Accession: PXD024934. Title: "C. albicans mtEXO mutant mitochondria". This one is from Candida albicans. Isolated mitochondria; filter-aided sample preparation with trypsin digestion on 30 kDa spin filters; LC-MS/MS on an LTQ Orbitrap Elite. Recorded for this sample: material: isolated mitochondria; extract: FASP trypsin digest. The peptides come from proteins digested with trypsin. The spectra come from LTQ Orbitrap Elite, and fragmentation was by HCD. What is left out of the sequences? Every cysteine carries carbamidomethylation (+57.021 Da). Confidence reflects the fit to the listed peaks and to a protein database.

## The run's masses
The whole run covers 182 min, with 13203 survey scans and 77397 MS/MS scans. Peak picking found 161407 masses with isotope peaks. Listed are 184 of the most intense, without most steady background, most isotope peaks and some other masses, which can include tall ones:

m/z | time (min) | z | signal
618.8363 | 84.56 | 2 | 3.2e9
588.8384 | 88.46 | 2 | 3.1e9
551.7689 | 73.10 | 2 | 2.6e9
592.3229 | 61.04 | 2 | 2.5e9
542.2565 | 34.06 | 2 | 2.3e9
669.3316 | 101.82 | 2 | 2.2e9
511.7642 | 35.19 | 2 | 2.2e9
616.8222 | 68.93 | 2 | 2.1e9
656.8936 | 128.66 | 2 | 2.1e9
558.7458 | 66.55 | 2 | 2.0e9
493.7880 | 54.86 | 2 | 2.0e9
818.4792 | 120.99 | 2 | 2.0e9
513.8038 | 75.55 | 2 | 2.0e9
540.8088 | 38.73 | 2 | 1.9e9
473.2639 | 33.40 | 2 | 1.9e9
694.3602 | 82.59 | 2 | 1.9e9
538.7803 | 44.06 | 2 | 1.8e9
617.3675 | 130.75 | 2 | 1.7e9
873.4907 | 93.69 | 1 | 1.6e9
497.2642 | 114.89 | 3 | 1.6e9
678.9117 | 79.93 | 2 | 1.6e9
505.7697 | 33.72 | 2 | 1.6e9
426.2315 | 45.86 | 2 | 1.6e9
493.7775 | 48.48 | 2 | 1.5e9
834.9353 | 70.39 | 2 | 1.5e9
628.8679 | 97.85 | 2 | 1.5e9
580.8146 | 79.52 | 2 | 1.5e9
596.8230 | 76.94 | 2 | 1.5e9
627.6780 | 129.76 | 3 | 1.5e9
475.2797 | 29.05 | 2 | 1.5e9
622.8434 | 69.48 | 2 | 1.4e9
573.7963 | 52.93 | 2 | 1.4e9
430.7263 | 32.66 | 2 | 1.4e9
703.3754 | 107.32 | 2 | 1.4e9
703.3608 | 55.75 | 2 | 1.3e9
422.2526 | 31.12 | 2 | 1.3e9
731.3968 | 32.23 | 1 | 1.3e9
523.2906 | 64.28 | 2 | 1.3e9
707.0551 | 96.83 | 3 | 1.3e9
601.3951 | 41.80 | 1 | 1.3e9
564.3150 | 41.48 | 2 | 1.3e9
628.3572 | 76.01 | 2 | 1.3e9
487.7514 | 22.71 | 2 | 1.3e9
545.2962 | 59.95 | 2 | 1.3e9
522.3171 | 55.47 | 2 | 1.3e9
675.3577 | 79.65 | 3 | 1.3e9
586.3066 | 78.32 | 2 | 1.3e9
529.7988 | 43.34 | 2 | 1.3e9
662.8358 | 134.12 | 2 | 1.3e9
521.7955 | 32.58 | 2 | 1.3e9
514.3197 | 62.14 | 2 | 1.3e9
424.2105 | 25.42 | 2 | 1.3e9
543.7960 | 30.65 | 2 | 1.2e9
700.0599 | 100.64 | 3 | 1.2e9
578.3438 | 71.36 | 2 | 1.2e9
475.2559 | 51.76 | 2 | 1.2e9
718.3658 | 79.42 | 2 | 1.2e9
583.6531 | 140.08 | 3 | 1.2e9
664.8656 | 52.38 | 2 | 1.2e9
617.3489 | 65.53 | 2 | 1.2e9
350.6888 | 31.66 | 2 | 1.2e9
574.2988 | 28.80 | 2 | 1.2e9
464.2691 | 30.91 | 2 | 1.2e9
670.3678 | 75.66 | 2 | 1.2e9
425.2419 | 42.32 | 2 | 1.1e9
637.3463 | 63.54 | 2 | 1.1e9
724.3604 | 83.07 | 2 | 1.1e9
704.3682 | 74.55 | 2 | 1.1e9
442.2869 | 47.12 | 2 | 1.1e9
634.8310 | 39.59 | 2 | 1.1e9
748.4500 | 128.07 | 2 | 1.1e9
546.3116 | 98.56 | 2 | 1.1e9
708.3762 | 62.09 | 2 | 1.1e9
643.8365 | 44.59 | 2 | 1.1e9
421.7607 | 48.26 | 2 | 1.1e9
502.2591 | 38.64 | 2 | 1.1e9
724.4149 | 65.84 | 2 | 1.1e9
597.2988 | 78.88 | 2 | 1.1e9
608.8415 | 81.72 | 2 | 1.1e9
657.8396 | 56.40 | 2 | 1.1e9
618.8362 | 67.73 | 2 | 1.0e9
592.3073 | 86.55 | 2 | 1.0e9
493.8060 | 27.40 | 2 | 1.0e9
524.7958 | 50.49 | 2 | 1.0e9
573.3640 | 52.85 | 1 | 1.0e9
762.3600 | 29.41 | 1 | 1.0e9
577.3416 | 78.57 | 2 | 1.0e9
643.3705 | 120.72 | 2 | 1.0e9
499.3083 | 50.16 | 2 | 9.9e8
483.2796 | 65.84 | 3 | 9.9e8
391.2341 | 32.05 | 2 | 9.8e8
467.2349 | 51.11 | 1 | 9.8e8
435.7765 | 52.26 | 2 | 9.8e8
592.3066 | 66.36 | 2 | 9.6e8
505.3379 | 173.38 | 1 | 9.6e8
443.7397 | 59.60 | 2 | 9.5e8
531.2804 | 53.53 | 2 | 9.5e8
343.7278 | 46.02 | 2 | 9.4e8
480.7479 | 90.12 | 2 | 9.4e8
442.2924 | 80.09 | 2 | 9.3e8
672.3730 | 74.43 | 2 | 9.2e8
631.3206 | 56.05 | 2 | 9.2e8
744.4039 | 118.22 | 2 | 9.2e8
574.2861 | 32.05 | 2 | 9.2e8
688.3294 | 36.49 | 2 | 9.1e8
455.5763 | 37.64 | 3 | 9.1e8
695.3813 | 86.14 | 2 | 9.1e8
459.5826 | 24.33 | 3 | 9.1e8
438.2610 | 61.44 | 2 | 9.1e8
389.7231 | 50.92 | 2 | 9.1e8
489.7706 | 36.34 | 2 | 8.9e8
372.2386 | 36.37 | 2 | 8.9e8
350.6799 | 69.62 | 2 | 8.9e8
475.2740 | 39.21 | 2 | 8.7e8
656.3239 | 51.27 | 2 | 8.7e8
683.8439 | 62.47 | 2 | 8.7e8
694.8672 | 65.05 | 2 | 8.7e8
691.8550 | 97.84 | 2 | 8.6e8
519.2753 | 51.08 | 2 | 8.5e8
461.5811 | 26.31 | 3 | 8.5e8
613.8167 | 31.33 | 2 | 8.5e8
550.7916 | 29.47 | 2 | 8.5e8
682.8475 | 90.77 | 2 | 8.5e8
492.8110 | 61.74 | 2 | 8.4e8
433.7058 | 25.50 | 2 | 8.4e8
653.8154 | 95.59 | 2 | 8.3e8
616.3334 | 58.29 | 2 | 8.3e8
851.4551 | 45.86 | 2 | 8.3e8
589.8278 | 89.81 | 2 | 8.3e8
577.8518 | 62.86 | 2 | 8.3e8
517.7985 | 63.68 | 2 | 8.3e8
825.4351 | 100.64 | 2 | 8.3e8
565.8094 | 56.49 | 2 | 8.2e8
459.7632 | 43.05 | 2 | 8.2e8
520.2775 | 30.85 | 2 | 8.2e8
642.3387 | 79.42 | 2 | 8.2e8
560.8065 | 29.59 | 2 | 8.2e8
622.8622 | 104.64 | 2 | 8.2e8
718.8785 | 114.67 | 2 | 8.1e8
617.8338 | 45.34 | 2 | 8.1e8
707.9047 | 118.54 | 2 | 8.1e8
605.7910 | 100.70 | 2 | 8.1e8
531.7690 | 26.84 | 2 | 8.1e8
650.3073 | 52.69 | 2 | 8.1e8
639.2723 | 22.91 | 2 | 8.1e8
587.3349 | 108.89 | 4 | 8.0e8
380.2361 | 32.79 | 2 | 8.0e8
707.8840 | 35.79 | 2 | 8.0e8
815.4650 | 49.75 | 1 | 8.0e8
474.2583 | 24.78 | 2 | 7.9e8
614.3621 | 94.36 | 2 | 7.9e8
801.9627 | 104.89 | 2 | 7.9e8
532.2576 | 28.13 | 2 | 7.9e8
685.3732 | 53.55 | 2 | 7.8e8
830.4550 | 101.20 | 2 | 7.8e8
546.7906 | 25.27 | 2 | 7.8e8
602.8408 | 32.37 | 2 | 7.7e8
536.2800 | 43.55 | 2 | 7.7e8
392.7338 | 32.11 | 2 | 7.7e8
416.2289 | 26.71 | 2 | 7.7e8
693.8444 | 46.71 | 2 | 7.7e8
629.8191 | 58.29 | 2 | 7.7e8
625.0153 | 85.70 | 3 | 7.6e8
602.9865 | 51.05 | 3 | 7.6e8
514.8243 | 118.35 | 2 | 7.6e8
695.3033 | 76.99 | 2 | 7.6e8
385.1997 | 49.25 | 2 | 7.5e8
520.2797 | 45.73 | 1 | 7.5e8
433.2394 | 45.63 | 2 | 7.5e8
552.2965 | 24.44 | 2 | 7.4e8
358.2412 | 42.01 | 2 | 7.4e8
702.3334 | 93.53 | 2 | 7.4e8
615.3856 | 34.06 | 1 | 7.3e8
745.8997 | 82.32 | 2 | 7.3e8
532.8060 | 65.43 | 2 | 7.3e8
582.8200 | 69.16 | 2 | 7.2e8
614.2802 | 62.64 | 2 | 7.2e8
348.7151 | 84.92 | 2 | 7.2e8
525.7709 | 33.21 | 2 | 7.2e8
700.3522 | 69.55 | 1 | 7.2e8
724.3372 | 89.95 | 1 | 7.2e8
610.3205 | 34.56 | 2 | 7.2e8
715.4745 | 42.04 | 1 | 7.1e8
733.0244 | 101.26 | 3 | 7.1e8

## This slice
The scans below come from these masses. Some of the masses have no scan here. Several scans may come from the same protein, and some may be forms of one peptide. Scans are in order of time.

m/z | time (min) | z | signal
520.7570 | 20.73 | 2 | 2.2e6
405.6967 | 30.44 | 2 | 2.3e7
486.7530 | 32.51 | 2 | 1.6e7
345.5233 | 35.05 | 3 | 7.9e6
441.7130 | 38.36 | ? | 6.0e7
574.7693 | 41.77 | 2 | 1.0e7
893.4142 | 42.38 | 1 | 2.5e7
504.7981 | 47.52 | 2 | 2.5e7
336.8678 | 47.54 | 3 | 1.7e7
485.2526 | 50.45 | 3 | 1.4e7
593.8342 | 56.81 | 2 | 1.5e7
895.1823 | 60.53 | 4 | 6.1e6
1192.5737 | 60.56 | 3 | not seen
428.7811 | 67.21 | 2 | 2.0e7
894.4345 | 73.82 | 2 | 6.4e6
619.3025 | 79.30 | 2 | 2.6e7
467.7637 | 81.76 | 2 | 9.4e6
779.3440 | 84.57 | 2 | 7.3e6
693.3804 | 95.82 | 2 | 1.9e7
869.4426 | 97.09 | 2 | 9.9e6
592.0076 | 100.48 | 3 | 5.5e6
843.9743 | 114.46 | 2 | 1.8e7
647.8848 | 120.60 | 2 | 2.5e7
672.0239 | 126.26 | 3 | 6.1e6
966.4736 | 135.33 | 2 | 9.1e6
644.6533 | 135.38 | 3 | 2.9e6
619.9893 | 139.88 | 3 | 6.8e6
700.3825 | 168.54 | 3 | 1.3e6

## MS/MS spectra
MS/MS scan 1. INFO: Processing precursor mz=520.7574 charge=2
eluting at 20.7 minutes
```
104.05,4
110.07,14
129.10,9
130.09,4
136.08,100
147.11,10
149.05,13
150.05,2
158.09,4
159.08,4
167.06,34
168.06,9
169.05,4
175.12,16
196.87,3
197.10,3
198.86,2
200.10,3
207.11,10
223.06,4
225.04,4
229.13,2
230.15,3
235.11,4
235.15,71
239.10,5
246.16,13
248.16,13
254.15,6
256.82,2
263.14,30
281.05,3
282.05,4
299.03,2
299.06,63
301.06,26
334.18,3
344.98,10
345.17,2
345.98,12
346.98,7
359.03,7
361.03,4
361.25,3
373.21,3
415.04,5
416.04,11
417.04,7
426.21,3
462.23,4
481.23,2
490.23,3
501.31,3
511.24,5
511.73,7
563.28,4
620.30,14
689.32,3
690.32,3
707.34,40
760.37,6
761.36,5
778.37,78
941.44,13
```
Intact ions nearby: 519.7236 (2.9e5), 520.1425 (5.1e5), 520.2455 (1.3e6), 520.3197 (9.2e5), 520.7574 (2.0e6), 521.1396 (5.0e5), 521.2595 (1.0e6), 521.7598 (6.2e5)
Fragment matches:
- y1 +R, 175.12
- y2 +A, 246.16
- y4 +SE, 462.23
- y5 +T, 563.28
- y6 +G, 620.30
- y7 +S, 707.34
- y8 +A, 778.37
- y9 +Y, 941.44
- b2 +VY, 263.14
- b3 +A, 334.18
- y1-NH3, 158.09
- y2-NH3, 229.13
- y7-H2O, 689.32
- y7-NH3, 690.32
- y7-H2O++, 345.17
- y8-H2O, 760.37
- a2, 235.15
- internal AS, 159.08
- internal YA-CO, 207.11
- internal YA, 235.11
- imm Y, 136.08
What it could be:
* VYASGTSEAR | 99%
From: ACB domain-containing protein (CAALFM_C302120WA, A0A1D8PJD5)

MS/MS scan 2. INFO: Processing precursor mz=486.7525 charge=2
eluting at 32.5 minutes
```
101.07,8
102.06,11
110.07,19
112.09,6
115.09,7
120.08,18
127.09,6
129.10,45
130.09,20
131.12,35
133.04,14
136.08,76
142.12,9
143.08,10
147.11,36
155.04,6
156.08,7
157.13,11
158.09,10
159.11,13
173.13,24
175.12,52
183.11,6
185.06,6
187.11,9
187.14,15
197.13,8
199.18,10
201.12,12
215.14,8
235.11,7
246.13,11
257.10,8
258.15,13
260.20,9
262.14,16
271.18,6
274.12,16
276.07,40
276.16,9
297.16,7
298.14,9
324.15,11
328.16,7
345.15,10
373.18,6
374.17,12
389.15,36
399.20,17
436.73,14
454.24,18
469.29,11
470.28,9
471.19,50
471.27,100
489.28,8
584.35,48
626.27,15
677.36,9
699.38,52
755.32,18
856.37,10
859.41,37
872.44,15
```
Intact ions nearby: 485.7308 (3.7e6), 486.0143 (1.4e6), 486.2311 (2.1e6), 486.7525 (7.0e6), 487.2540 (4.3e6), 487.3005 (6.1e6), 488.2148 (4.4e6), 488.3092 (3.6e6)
Fragment matches:
- y1 +R, 175.12
- y4 +PAQ, 471.27
- y5 +I, 584.35
- y6 +D, 699.38
- y7 +C, 859.41
- b2 +IC, 274.12
- b3 +D, 389.15
- y1-NH3, 158.09
- y4-NH3, 454.24
- a2, 246.13
- internal PAQ, 297.16
- imm Q, 101.07
- imm R-NH3, 112.09
- imm C(cam), 133.04
What it could be:
* ICDIPAQR | 99%
From: Phosducin domain-containing protein (CAALFM_C210120WA, A0A1D8PIN9)

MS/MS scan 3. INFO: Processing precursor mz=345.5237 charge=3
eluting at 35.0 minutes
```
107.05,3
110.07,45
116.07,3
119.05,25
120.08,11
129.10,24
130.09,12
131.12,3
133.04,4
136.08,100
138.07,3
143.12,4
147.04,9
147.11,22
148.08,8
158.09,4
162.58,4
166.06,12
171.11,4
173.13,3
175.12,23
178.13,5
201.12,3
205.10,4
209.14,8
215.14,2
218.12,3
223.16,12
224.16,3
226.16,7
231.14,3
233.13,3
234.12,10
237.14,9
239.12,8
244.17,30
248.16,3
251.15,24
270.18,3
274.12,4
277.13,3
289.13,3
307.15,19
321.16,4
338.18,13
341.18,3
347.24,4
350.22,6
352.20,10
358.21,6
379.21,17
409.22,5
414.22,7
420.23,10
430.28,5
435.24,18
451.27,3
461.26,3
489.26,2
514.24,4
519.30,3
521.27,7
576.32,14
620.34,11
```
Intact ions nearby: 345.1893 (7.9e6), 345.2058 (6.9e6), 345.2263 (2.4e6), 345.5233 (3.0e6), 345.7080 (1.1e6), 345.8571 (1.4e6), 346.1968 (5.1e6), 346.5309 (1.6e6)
Fragment matches: nothing assigned
What it could be: no reliable match

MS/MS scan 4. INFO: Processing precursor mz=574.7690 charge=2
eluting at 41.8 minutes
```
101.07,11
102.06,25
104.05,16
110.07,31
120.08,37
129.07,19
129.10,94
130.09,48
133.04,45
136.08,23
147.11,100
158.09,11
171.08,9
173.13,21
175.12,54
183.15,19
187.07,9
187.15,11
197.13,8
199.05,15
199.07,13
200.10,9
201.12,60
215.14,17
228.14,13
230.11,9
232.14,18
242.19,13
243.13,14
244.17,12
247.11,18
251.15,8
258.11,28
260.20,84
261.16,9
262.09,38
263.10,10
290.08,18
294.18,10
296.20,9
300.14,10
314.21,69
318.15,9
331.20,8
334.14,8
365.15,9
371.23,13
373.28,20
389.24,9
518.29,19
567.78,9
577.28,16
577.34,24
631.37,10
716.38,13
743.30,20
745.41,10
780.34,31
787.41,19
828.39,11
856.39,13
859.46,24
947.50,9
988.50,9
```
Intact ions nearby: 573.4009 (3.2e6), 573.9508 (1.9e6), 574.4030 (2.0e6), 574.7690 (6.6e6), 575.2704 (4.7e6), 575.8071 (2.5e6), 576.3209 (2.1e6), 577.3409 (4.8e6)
Fragment matches:
- y1 +K, 147.11
- y2 +L, 260.20
- y3 +E, 389.24
- y4 +E, 518.29
- y5 +L, 631.37
- y6 +N, 745.41
- y7 +N, 859.46
- y8 +E, 988.50
- b2 +CE, 290.08
- y1-H2O, 129.10
- y1-NH3, 130.09
- y2-H2O, 242.19
- y3-H2O, 371.23
- a1, 133.04
- a2, 262.09
- imm E, 102.06
What it could be:
* CENNLEELK | 99%
From: Ribosome-releasing factor 2, mitochondrial (MEF2, Q5AAV3)

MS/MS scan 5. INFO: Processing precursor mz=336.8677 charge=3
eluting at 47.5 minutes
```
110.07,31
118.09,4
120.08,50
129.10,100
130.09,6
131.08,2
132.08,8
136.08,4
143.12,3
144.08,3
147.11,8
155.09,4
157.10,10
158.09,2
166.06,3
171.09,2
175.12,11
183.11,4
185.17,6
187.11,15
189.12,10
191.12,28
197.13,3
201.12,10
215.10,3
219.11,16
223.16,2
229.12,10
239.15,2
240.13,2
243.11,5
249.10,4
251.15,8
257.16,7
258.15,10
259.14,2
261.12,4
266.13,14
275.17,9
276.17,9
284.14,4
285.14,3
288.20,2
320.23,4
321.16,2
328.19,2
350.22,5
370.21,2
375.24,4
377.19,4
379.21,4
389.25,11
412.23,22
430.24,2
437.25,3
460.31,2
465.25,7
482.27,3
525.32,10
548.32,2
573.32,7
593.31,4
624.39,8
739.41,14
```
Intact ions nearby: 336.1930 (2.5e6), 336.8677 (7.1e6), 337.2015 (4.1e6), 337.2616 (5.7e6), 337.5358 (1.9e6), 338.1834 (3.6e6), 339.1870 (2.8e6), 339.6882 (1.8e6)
Fragment matches:
- y1 +K, 147.11
- y2 +Q, 275.17
- y3 +H, 412.23
- y4 +I, 525.32
- y5 +V, 624.39
- y6 +D, 739.41
- y6++, 370.21
- b2 +GV, 157.10
- y1-NH3, 130.09
- y2-H2O, 257.16
- y2-NH3, 258.15
- a2, 129.10
- internal DV-CO, 187.11
- internal ID-CO, 201.12
- internal DV, 215.10
- internal IH-CO, 223.16
- internal ID, 229.12
- internal IH, 251.15
- internal HQ, 266.13
- internal VID, 328.19
- internal VIH, 350.22
- internal IHQ, 379.21
- internal DVIH, 465.25
- imm H, 110.07
What it could be:
* GVIDVIHQK | 99%
From: Ribosome-releasing factor 2, mitochondrial (MEF2, Q5AAV3)

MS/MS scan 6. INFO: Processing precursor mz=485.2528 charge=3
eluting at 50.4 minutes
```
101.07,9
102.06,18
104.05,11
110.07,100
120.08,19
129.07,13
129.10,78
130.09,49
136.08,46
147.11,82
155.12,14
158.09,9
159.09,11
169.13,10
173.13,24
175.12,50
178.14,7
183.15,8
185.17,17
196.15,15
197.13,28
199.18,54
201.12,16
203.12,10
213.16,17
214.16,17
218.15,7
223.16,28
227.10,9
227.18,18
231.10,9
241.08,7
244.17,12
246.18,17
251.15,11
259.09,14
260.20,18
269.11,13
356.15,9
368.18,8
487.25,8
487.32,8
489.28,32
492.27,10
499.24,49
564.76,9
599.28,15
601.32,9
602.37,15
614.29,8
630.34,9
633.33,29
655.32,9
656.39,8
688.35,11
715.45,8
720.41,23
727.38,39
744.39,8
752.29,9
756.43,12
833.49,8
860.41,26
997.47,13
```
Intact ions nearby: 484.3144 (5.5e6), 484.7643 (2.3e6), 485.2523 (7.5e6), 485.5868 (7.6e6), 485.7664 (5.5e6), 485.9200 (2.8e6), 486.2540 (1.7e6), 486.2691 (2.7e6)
Fragment matches:
- y1 +K, 147.11
- y2 +V, 246.18
- y5 +PEE, 601.32
- y6 +S, 688.35
- y8 +GD, 860.41
- y9 +H, 997.47
- y9++, 499.24
- y10++ +M, 564.76
- y11++ +V, 614.29
- b2 +LL, 227.18
- y1-H2O, 129.10
- y1-NH3, 130.09
- y4-NH3, 487.25
- a2, 199.18
- parent++, 727.38
- internal PEE, 356.15
- internal VMH, 368.18
- imm E, 102.06
- imm M, 104.05
- imm H, 110.07
What it could be:
* LLVMHGDSPEEVK | 99%
From: Ribosome-releasing factor 2, mitochondrial (MEF2, Q5AAV3)

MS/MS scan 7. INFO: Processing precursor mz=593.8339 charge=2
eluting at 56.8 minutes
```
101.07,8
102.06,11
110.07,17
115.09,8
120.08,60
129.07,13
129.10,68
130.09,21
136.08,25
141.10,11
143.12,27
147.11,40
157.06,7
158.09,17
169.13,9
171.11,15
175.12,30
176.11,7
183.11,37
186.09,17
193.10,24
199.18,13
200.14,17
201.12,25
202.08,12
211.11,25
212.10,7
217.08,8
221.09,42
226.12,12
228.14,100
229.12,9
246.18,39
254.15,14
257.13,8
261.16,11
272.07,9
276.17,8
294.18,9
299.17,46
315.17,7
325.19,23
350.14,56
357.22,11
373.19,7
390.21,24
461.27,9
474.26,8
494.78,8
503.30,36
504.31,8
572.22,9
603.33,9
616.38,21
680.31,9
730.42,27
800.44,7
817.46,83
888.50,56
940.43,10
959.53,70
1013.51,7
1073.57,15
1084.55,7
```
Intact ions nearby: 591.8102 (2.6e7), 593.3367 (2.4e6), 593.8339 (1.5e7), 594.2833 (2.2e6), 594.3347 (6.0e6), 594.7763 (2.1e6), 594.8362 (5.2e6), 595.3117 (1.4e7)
Fragment matches:
- y1 +R, 175.12
- y2 +T, 276.17
- y3 +N, 390.21
- y4 +I, 503.30
- y5 +L, 616.38
- y6 +N, 730.42
- y7 +S, 817.46
- y8 +A, 888.50
- y9 +A, 959.53
- y10 +N, 1073.57
- b2 +LN, 228.14
- b3 +A, 299.17
- y1-NH3, 158.09
- y3-NH3, 373.19
- b2-NH3, 211.11
- a2, 200.14
- internal NA, 186.09
- internal SN, 202.08
- internal NAA, 257.13
- internal SNL, 315.17
What it could be:
* LNAASNLINTR | 99%
From: Ribosome-releasing factor 2, mitochondrial (MEF2, Q5AAV3)

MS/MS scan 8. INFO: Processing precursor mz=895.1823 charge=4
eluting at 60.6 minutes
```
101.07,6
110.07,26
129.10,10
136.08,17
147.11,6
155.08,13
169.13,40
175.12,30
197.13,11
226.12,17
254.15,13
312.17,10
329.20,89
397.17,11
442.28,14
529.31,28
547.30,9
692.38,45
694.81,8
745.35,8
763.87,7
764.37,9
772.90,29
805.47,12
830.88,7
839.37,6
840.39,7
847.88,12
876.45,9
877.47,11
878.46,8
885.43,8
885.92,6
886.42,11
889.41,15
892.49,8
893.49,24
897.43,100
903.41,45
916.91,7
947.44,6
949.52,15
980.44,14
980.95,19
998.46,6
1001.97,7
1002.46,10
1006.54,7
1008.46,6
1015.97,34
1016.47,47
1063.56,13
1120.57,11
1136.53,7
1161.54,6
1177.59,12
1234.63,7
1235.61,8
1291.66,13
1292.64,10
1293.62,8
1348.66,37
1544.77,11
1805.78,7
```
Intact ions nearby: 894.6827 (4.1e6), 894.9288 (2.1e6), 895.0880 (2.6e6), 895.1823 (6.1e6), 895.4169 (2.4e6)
Fragment matches:
- y1 +R, 175.12
- y3 +PG, 329.20
- y4 +L, 442.28
- y5 +S, 529.31
- y6 +Y, 692.38
- y7 +I, 805.47
- y8 +S, 892.49
- y9 +G, 949.52
- y10 +G, 1006.54
- y11 +G, 1063.56
- y12 +G, 1120.57
- y13 +G, 1177.59
- y14 +G, 1234.63
- y15 +G, 1291.66
- y16 +G, 1348.66
- y18 +PV, 1544.77
- y18++, 772.90
- b3 +MQH, 397.17
- b9, 1136.53
- b11++ +HD, 694.81
- b12++ +T, 745.35
- b14++ +TS, 839.37
- b15 +Q, 1805.78
- b15++, 903.41
- b17++ +PG, 980.44
- b18++ +A, 1015.97
- y3-NH3, 312.17
- y18-NH3++, 764.37
- y21-H2O++, 876.45
- b14-NH3++, 830.88
- internal PG, 155.08
- internal PV-CO, 169.13
- internal PV, 197.13
- internal QP, 226.12
- internal PVG, 254.15
- imm Q, 101.07
- imm H, 110.07
- imm Y, 136.08
- y8 iso1, 893.49
- b17++ iso1, 980.95
- b18++ iso1, 1016.47
What it could be:
* MQHQNQQQLHDTTSQPGAPVGGGGGGGGSIYSLPGR as its M+3 isotope | 99%
From: ACB domain-containing protein (CAALFM_C302120WA, A0A1D8PJD5)

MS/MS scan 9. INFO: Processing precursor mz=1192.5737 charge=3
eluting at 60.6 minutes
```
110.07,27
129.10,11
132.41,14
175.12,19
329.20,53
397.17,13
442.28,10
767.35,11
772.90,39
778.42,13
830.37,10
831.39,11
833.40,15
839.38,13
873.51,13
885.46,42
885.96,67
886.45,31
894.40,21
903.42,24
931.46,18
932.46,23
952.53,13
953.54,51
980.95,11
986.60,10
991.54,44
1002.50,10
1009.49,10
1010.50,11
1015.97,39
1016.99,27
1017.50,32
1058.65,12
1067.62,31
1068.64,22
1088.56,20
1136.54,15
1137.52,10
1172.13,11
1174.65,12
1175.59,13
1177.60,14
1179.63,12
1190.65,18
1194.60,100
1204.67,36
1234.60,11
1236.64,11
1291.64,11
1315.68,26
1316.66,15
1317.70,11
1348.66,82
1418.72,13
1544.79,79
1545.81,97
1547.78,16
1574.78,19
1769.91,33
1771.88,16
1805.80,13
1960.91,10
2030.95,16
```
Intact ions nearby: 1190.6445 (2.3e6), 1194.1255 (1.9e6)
Fragment matches:
- y1 +R, 175.12
- y3 +PG, 329.20
- y4 +L, 442.28
- y13, 1177.60
- y14 +G, 1234.60
- y15 +G, 1291.64
- y16 +G, 1348.66
- y18 +PV, 1544.79
- y18++, 772.90
- y21 +PGA, 1769.91
- y21++, 885.46
- b3 +MQH, 397.17
- b6 +QNQ, 767.35
- b9 +QQL, 1136.54
- b14++, 839.38
- b15 +Q, 1805.80
- b15++, 903.42
- b18 +PGA, 2030.95
- b18++, 1015.97
- b14-H2O++, 830.37
- b15-H2O++, 894.40
- imm H, 110.07
- y21++ iso1, 885.96
What it could be:
* MQHQNQQQLHDTTSQPGAPVGGGGGGGGSIYSLPGR as its M+1 isotope | 90%
From: ACB domain-containing protein (CAALFM_C302120WA, A0A1D8PJD5)

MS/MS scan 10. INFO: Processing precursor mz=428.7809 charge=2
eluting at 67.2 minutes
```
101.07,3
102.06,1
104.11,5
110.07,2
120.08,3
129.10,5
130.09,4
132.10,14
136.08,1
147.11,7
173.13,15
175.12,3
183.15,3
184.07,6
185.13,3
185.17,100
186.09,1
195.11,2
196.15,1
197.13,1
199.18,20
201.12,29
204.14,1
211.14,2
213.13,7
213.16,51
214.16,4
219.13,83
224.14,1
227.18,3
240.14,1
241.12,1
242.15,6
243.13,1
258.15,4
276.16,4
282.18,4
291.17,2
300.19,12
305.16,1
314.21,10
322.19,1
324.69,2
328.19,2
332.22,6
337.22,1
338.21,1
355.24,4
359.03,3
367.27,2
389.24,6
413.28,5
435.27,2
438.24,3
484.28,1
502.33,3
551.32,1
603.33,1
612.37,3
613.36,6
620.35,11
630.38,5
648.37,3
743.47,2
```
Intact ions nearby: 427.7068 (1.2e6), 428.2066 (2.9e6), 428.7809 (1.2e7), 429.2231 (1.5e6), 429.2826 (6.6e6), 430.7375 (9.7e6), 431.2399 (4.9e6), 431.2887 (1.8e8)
Fragment matches:
- y1 +K, 147.11
- y2 +E, 276.16
- y3 +L, 389.24
- y4 +I, 502.33
- y5 +Q, 630.38
- y6 +L, 743.47
- b2 +LL, 227.18
- b3 +Q, 355.24
- y1-H2O, 129.10
- y1-NH3, 130.09
- y2-H2O, 258.15
- y5-H2O, 612.37
- y5-NH3, 613.36
- b3-H2O, 337.22
- b3-NH3, 338.21
- a2, 199.18
- imm Q, 101.07
- imm E, 102.06
What it could be:
* LLQILEK | 60%
* LIQILEK | 30%
From: Ribosome-releasing factor 2, mitochondrial (MEF2, Q5AAV3) (or a close relative)

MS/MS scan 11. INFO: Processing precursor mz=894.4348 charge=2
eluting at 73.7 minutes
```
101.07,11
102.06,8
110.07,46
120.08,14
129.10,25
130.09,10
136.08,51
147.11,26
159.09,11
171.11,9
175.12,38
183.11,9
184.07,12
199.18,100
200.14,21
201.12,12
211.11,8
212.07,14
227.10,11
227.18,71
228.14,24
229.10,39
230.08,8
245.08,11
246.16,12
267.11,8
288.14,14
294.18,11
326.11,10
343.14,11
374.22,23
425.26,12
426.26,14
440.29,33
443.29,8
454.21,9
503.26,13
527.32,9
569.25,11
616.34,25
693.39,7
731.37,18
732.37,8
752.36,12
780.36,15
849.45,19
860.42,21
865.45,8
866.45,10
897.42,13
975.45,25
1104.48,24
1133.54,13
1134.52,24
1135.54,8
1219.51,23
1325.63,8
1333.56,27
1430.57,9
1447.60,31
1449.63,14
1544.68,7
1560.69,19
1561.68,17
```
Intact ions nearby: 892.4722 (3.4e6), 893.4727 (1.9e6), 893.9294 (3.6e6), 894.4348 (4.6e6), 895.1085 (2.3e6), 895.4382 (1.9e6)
Fragment matches:
- y1 +R, 175.12
- y2 +A, 246.16
- y3 +Q, 374.22
- y4 +E, 503.26
- y5 +L, 616.34
- y6 +D, 731.37
- y7 +E, 860.42
- y8 +D, 975.45
- y9 +E, 1104.48
- y10 +D, 1219.51
- y11 +N, 1333.56
- y12 +N, 1447.60
- y13 +I, 1560.69
- b2 +LI, 227.18
- y12-NH3, 1430.57
- a2, 199.18
- internal IN-CO, 200.14
- internal IN, 228.14
- internal NN, 229.10
- internal ND, 230.08
- internal DE, 245.08
- imm Q, 101.07
- imm E, 102.06
What it could be:
* LIINNDEDEDLEQAR as its M+1 isotope | 99%
From: Phosducin domain-containing protein (CAALFM_C210120WA, A0A1D8PIN9)

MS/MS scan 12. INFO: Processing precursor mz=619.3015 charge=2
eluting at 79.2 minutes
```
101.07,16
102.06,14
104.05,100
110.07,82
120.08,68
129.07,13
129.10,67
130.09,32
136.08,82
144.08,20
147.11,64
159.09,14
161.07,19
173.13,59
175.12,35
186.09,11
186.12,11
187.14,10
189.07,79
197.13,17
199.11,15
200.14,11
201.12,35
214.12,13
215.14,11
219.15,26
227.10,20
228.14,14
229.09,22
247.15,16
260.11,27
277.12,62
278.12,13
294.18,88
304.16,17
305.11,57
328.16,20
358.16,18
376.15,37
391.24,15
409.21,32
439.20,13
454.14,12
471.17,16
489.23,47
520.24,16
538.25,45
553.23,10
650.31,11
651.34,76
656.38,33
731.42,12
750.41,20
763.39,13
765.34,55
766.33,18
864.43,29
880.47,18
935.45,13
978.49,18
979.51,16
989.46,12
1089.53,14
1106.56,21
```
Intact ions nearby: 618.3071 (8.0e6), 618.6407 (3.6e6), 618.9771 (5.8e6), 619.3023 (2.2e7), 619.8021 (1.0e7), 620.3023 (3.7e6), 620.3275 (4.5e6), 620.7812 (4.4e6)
Fragment matches:
- y1 +K, 147.11
- y2 +F, 294.18
- y3 +D, 409.21
- y4 +E, 538.25
- y5 +I, 651.34
- y6 +V, 750.41
- y8 +NN, 978.49
- y10 +GA, 1106.56
- b2 +MG, 189.07
- b3 +A, 260.11
- y1-H2O, 129.10
- y1-NH3, 130.09
- y4-H2O, 520.24
- y10-NH3, 1089.53
- b5-NH3, 471.17
- a2, 161.07
- internal NNV, 328.16
- internal IED, 358.16
- imm E, 102.06
- imm M, 104.05
- imm F, 120.08
What it could be:
* MGANNVIEDFK | 99%
From: ACB domain-containing protein (CAALFM_C302120WA, A0A1D8PJD5)

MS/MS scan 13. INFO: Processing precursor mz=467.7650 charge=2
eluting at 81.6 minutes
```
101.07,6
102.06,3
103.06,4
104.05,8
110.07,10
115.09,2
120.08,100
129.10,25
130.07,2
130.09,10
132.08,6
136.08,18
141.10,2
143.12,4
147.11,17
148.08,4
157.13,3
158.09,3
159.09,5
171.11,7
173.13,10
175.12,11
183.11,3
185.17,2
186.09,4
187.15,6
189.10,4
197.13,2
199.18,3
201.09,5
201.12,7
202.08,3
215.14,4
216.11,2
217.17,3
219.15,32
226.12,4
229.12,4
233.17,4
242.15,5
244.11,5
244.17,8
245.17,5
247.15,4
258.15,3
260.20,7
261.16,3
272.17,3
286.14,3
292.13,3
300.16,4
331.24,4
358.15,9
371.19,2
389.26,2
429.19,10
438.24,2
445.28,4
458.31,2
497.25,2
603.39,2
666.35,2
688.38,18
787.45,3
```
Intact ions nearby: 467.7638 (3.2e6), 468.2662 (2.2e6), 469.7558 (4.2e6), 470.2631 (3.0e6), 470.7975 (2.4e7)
Fragment matches:
- y1 +K, 147.11
- y2 +L, 260.20
- y3 +A, 331.24
- y4 +N, 445.28
- y6 +GW, 688.38
- y7 +V, 787.45
- b2 +FV, 247.15
- y1-H2O, 129.10
- y1-NH3, 130.09
- a2, 219.15
- internal NA-CO, 158.09
- internal NA, 186.09
- internal GW-CO, 216.11
- internal GW, 244.11
- internal GWN, 358.15
- internal GWNA, 429.19
- imm F, 120.08
- imm W, 159.09
What it could be:
* FVGWNALK | 99%
From: ACB domain-containing protein (CAALFM_C302120WA, A0A1D8PJD5)

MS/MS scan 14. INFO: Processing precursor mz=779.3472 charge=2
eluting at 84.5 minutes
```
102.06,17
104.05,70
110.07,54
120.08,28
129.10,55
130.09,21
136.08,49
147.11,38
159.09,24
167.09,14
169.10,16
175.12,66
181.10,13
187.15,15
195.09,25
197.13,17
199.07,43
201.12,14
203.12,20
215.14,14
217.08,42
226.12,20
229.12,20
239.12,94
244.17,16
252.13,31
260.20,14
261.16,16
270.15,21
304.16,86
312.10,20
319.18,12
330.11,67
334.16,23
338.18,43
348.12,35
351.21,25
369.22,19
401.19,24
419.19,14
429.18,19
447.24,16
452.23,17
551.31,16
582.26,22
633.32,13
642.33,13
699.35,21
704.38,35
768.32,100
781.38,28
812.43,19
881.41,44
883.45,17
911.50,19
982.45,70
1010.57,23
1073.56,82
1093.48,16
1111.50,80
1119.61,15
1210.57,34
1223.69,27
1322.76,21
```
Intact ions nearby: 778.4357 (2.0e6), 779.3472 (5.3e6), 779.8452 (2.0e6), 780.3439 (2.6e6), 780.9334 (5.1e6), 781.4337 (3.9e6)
Fragment matches:
- y1 +R, 175.12
- y2 +E, 304.16
- y3 +D, 419.19
- y4 +Y, 582.26
- y6 +GE, 768.32
- y7 +L, 881.41
- y8 +T, 982.45
- y9 +E, 1111.50
- y10 +V, 1210.57
- b2 +ES, 217.08
- b3 +M, 348.12
- y9-H2O, 1093.48
- b2-H2O, 199.07
- b3-H2O, 330.11
- b4-H2O, 429.18
- a1, 102.06
- internal TL-CO, 187.15
- internal TL-H2O, 197.13
- internal VE-CO, 201.12
- internal TL, 215.14
- internal VE, 229.12
- imm M, 104.05
- imm Y, 136.08
What it could be:
* ESMVETLGEYDER | 99%
From: Ribosome-releasing factor 2, mitochondrial (MEF2, Q5AAV3)

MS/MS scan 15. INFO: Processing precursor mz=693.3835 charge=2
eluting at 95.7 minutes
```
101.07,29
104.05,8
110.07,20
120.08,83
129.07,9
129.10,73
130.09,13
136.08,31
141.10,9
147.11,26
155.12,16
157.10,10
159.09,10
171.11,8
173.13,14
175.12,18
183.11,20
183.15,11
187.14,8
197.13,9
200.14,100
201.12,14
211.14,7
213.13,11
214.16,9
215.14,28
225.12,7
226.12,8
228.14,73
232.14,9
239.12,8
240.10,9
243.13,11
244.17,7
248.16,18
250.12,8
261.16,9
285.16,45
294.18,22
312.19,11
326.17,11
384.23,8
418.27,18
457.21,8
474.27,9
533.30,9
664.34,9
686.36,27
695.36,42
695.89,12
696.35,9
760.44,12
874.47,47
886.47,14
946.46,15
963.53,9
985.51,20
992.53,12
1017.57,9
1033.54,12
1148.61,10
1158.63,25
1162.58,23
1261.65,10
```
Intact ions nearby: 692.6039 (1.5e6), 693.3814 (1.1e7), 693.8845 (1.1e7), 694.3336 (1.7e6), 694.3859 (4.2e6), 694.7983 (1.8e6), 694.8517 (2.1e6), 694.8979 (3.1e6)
Fragment matches:
- y1 +K, 147.11
- y2 +T, 248.16
- y4 +GI, 418.27
- y5 +D, 533.30
- y6 +M, 664.34
- y8 +PL, 874.47
- y11 +GVQ, 1158.63
- b2 +NI, 228.14
- b3 +G, 285.16
- b4 +V, 384.23
- y1-H2O, 129.10
- y1-NH3, 130.09
- y9-NH3, 985.51
- a2, 200.14
- internal PLMD, 457.21
- imm Q, 101.07
- imm M, 104.05
What it could be:
* NIGVQPLMDGITK | 99%
From: Ribosome-releasing factor 2, mitochondrial (MEF2, Q5AAV3)

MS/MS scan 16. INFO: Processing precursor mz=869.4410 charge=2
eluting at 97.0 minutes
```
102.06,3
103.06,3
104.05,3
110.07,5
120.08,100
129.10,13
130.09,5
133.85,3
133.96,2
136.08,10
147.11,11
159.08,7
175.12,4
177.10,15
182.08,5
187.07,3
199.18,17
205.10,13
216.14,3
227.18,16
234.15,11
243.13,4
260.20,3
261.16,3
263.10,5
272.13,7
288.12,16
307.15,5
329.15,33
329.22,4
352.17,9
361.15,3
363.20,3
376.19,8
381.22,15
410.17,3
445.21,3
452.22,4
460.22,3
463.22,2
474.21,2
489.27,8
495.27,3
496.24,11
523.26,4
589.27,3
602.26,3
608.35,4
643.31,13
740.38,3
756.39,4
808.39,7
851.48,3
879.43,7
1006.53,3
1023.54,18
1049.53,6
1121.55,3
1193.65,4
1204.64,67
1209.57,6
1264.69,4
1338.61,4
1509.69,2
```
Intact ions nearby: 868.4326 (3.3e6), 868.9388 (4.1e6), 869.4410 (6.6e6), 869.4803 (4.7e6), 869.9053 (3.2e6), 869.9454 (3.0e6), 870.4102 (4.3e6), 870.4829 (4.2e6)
Fragment matches: nothing assigned
What it could be: no reliable match

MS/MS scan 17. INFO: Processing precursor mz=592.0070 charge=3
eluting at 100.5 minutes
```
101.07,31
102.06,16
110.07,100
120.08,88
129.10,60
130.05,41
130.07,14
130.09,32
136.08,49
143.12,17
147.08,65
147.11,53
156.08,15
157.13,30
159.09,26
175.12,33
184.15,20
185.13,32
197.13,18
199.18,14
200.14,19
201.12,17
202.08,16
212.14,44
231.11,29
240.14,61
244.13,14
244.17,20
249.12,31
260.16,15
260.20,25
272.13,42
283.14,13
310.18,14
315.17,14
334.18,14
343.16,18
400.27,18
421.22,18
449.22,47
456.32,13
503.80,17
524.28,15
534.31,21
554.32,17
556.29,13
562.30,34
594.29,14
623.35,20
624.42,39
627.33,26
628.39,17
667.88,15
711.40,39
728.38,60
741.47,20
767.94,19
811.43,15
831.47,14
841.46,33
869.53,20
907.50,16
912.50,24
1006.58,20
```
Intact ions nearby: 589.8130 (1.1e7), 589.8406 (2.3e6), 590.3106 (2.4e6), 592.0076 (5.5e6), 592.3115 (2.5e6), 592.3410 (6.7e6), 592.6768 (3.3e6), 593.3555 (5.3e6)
Fragment matches:
- y1 +K, 147.11
- b6, 554.32
- y1-H2O, 129.10
- y1-NH3, 130.09
- a2, 143.12
- imm F, 120.08
What it could be:
* GLVVANDNNLTLALAFK as its M+1 isotope | 40%
* something else | 60%
From: Ribosome-releasing factor 2, mitochondrial (MEF2, Q5AAV3), if the peptide is right

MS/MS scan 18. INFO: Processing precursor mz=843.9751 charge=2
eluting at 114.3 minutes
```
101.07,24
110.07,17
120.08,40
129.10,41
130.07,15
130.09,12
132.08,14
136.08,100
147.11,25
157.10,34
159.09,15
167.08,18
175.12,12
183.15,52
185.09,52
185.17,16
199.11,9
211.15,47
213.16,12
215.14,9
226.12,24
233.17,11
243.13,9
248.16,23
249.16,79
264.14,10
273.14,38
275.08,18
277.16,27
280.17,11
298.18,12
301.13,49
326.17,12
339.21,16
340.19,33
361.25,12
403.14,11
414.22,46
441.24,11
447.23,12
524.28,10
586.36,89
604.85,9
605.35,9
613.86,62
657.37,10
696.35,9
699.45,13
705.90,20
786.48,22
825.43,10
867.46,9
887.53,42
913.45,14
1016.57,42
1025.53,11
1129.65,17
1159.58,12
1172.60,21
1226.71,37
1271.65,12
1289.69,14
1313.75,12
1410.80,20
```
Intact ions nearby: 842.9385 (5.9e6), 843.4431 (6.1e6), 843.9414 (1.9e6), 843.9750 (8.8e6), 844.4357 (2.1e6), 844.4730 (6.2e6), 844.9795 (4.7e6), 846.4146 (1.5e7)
Fragment matches:
- y1 +K, 147.11
- y2 +T, 248.16
- y3 +I, 361.25
- y5 +PQ, 586.36
- y6 +L, 699.45
- y7 +S, 786.48
- y8 +T, 887.53
- y9 +E, 1016.57
- y10 +L, 1129.65
- y11 +P, 1226.71
- y11++, 613.86
- y12 +S, 1313.75
- y12++, 657.37
- y13 +P, 1410.80
- y13++, 705.90
- b2 +YL, 277.16
- y1-H2O, 129.10
- y1-NH3, 130.09
- y11-H2O++, 604.85
- a2, 249.16
- internal PS-CO, 157.10
- internal PS-H2O, 167.08
- internal LP-CO, 183.15
- internal PS, 185.09
- internal LP, 211.15
- internal IT, 215.14
- internal PQ, 226.12
- internal LE, 243.13
- internal LPS-H2O, 280.17
- internal LPS, 298.18
- internal LPQ, 339.21
- internal PLE, 340.19
- internal PLET, 441.24
- internal PSPLE, 524.28
- imm Q, 101.07
- imm Y, 136.08
- y11-H2O++ iso1, 605.35
What it could be:
* YLPSPLETSLPQITK | 99%
From: Ribosome-releasing factor 2, mitochondrial (MEF2, Q5AAV3)

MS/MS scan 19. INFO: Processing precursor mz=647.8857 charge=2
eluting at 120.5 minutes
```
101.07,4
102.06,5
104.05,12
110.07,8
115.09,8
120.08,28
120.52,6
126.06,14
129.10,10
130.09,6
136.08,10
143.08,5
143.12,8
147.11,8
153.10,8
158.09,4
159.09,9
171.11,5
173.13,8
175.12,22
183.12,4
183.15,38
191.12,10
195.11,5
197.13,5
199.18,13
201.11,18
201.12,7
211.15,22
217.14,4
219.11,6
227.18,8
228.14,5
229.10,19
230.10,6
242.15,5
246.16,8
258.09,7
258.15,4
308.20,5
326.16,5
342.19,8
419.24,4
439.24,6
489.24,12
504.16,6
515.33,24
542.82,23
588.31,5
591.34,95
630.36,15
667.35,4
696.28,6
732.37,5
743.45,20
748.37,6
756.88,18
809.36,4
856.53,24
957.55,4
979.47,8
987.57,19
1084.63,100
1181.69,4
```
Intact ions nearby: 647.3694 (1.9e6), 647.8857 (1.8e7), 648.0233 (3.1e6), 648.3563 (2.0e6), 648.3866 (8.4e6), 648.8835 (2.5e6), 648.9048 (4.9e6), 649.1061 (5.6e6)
Fragment matches:
- y1 +R, 175.12
- y4 +QVI, 515.33
- y5 +D, 630.36
- y6 +L, 743.45
- y7 +L, 856.53
- y8 +M, 987.57
- y9 +P, 1084.63
- y9++, 542.82
- y10 +P, 1181.69
- y10++, 591.34
- b2 +IP, 211.15
- b3 +P, 308.20
- b4 +M, 439.24
- y1-NH3, 158.09
- a2, 183.15
- internal PP, 195.11
- internal LL-CO, 199.18
- internal PM-CO, 201.11
- internal LL, 227.18
- internal QV, 228.14
- internal PM, 229.10
- internal PPM, 326.16
- internal PML, 342.19
- internal PPMLLD, 667.35
- imm Q, 101.07
- imm M, 104.05
What it could be:
* IPPMLLDQVIR | 99%
From: Ribosome-releasing factor 2, mitochondrial (MEF2, Q5AAV3)

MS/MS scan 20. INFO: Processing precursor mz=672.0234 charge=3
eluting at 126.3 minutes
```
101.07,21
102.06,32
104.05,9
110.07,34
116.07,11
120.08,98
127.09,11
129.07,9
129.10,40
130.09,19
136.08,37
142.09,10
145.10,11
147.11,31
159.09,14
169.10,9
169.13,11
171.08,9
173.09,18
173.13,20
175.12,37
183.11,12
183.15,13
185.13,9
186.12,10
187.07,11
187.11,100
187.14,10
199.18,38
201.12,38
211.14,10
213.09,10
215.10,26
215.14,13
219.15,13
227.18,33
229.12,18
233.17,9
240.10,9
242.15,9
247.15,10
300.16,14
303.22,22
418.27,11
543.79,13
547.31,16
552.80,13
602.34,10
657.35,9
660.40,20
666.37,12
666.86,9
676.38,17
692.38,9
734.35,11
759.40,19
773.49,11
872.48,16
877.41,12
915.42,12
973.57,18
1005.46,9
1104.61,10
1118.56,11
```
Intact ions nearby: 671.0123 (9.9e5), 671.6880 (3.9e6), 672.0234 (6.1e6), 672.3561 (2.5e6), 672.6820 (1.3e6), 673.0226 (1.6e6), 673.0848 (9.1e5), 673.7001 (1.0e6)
Fragment matches:
- y1 +R, 175.12
- y2 +K, 303.22
- y6, 759.40
- y7 +I, 872.48
- b2 +DV, 215.10
- a2, 187.11
- internal LAD, 300.16
- imm E, 102.06
- imm H, 110.07
- imm F, 120.08
What it could be:
* DVETALADLNVIGFHDKR as its M+1 isotope | 70%
* something else | 30%
From: Phosducin domain-containing protein (CAALFM_C210120WA, A0A1D8PIN9), if the peptide is right

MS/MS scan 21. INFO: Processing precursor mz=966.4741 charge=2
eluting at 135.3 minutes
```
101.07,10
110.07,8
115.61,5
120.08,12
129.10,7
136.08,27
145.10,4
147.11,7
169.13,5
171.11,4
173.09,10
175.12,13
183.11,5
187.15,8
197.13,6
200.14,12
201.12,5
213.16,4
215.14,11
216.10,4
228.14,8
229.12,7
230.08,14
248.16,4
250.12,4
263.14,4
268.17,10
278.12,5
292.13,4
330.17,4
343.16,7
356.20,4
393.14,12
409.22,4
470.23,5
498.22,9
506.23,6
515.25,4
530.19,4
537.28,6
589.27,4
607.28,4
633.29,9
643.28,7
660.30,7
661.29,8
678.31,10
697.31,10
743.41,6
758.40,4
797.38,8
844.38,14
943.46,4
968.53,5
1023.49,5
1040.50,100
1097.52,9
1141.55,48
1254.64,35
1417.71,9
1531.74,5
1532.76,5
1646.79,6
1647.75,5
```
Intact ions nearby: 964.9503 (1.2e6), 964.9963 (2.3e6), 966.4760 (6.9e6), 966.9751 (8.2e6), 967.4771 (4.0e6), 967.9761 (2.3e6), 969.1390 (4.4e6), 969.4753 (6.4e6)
Fragment matches:
- y1 +R, 175.12
- y3 +SF, 409.22
- y5 +GA, 537.28
- y6 +C, 697.31
- y7 +F, 844.38
- y8 +V, 943.46
- y9 +P, 1040.50
- y10 +T, 1141.55
- y11 +L, 1254.64
- y12 +Y, 1417.71
- y13 +N, 1531.74
- y14 +D, 1646.79
- b2 +AT, 173.09
- b5 +IDN, 515.25
- b6 +Y, 678.31
- y9-NH3, 1023.49
- b3-H2O, 268.17
- b5-NH3, 498.22
- b6-H2O, 660.30
- b6-NH3, 661.29
- a2, 145.10
- internal PV-CO, 169.13
- internal TI-CO, 187.15
- internal PV, 197.13
- internal ID-CO, 201.12
- internal TI, 215.14
- internal GAS, 216.10
- internal ID, 229.12
- internal DN, 230.08
- internal NY-CO, 250.12
- internal NY, 278.12
- internal TID, 330.17
- internal IDN, 343.16
- internal DNY, 393.14
- internal IDNY, 506.23
- imm F, 120.08
- imm Y, 136.08
What it could be:
* ATIDNYLTPVFCGASFR | 99%
From: Ribosome-releasing factor 2, mitochondrial (MEF2, Q5AAV3)

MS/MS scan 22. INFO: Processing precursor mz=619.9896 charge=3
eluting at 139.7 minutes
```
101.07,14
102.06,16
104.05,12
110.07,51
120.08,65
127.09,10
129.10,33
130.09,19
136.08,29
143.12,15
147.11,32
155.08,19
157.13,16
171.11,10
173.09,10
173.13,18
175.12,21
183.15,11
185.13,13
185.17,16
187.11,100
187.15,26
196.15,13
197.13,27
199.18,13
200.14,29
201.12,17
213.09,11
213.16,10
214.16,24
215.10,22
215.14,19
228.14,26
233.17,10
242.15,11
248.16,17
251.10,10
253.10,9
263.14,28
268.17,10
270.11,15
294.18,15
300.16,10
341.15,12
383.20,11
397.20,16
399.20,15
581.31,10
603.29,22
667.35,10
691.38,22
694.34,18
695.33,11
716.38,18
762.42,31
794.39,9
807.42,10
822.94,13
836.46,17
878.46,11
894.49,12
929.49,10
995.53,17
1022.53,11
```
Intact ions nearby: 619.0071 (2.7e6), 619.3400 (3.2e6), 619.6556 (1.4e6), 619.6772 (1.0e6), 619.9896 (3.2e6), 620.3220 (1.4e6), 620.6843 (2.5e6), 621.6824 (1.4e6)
Fragment matches:
- y1 +K, 147.11
- y3 +HD, 399.20
- y5 +GF, 603.29
- y6 +I, 716.38
- y8 +NV, 929.49
- y16+++, 581.31
- b2 +DV, 215.10
- y1-H2O, 129.10
- y1-NH3, 130.09
- a2, 187.11
- internal LAD, 300.16
- imm E, 102.06
- imm H, 110.07
- imm F, 120.08
What it could be:
* DVETALADLNVIGFHDK as its M+1 isotope | 90%
From: Phosducin domain-containing protein (CAALFM_C210120WA, A0A1D8PIN9)

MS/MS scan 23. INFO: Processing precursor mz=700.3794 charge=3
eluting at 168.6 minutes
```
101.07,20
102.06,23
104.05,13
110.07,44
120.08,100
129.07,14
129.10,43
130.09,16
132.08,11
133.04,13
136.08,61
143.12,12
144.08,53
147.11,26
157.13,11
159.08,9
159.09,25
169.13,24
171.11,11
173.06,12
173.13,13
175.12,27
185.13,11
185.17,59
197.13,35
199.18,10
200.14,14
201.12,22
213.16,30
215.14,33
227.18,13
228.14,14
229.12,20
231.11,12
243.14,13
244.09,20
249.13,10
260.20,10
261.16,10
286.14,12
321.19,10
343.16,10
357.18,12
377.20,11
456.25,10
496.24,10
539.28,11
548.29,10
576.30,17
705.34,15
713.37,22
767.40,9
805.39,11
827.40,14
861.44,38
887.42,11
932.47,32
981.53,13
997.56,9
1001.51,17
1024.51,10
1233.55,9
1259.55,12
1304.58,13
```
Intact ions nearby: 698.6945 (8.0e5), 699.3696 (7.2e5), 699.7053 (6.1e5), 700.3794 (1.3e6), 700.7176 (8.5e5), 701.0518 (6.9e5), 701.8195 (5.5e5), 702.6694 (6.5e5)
Fragment matches:
- y1 +K, 147.11
- y3 +TE, 377.20
- y5 +AQ, 576.30
- y6 +E, 705.34
- y8 +GV, 861.44
- y9 +A, 932.47
- b2 +VL, 213.16
- b5 +DGA, 456.25
- b10, 997.56
- y1-H2O, 129.10
- y1-NH3, 130.09
- a2, 185.17
- internal GAV, 228.14
- internal DGA, 244.09
- internal LDG, 286.14
- internal DGAV, 343.16
- internal LDGA, 357.18
- imm Q, 101.07
- imm E, 102.06
What it could be:
* VLDGAVTILDAVAGVEAQTEK | 90%
From: Ribosome-releasing factor 2, mitochondrial (MEF2, Q5AAV3)

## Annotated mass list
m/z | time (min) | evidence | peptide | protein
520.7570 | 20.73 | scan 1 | VYASGTSEAR | ACB domain-containing protein (A0A1D8PJD5)
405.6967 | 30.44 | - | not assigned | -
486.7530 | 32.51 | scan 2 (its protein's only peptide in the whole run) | ICDIPAQR | Phosducin domain-containing protein (A0A1D8PIN9) (rests on one peptide)
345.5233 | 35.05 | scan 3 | not assigned | -
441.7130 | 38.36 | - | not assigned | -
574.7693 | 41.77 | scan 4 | CENNLEELK | MEF2
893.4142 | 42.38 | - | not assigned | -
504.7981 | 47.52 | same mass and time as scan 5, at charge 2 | GVIDVIHQK | MEF2
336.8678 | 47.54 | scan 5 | GVIDVIHQK | MEF2
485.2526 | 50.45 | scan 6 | LLVMHGDSPEEVK | MEF2
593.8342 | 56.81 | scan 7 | LNAASNLINTR | MEF2
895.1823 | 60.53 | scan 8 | MQHQNQQQLHDTTSQPGAPVGGGGGGGGSIYSLPGR as its M+3 isotope | ACB domain-containing protein (A0A1D8PJD5)
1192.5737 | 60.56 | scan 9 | MQHQNQQQLHDTTSQPGAPVGGGGGGGGSIYSLPGR as its M+1 isotope | ACB domain-containing protein (A0A1D8PJD5)
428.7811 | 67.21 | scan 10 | LLQILEK (I or L uncertain) | MEF2 (or a close relative)
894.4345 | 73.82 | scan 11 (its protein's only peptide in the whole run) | LIINNDEDEDLEQAR as its M+1 isotope | Phosducin domain-containing protein (A0A1D8PIN9) (rests on one peptide)
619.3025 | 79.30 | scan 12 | MGANNVIEDFK | ACB domain-containing protein (A0A1D8PJD5)
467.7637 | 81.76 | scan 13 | FVGWNALK | ACB domain-containing protein (A0A1D8PJD5)
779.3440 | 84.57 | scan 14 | ESMVETLGEYDER | MEF2
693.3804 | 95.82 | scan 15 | NIGVQPLMDGITK | MEF2
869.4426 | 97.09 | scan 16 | not assigned | -
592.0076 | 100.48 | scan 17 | GLVVANDNNLTLALAFK as its M+1 isotope (only a guess) | MEF2, if the peptide is right
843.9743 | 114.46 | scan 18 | YLPSPLETSLPQITK | MEF2
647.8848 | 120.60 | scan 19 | IPPMLLDQVIR | MEF2
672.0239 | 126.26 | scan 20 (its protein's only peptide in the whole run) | DVETALADLNVIGFHDKR as its M+1 isotope (uncertain) | Phosducin domain-containing protein (A0A1D8PIN9), if the peptide is right (rests on one peptide)
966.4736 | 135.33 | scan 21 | ATIDNYLTPVFCGASFR | MEF2
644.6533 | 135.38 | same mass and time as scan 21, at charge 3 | ATIDNYLTPVFCGASFR | MEF2
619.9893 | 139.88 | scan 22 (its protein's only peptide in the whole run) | DVETALADLNVIGFHDK as its M+1 isotope | Phosducin domain-containing protein (A0A1D8PIN9) (rests on one peptide)
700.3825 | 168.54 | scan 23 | VLDGAVTILDAVAGVEAQTEK | MEF2

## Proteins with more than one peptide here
- Scans 1, 8, 9, 12 and 13: 4 peptides of ACB domain-containing protein (CAALFM_C302120WA, A0A1D8PJD5). These scans cover residues 100-109, 194-240 and 297-304 of its 376 residues.
- Scans 2, 11 and 22: 3 peptides of Phosducin domain-containing protein (CAALFM_C210120WA, A0A1D8PIN9). These scans cover residues 151-158, 198-214 and 216-230 of its 265 residues. Scan 20 may belong here too.
- Scans 4, 5, 6, 7, 10, 14, 15, 18, 19, 21 and 23: 11 peptides of Ribosome-releasing factor 2, mitochondrial (MEF2, Q5AAV3). These scans cover residues 117-137, 198-206, 232-238, 241-253, 268-278, 280-324, 374-384, 394-406 and 604-612 of its 807 residues. 1 of the peptides could also come from a close relative. Scan 17 may belong here too.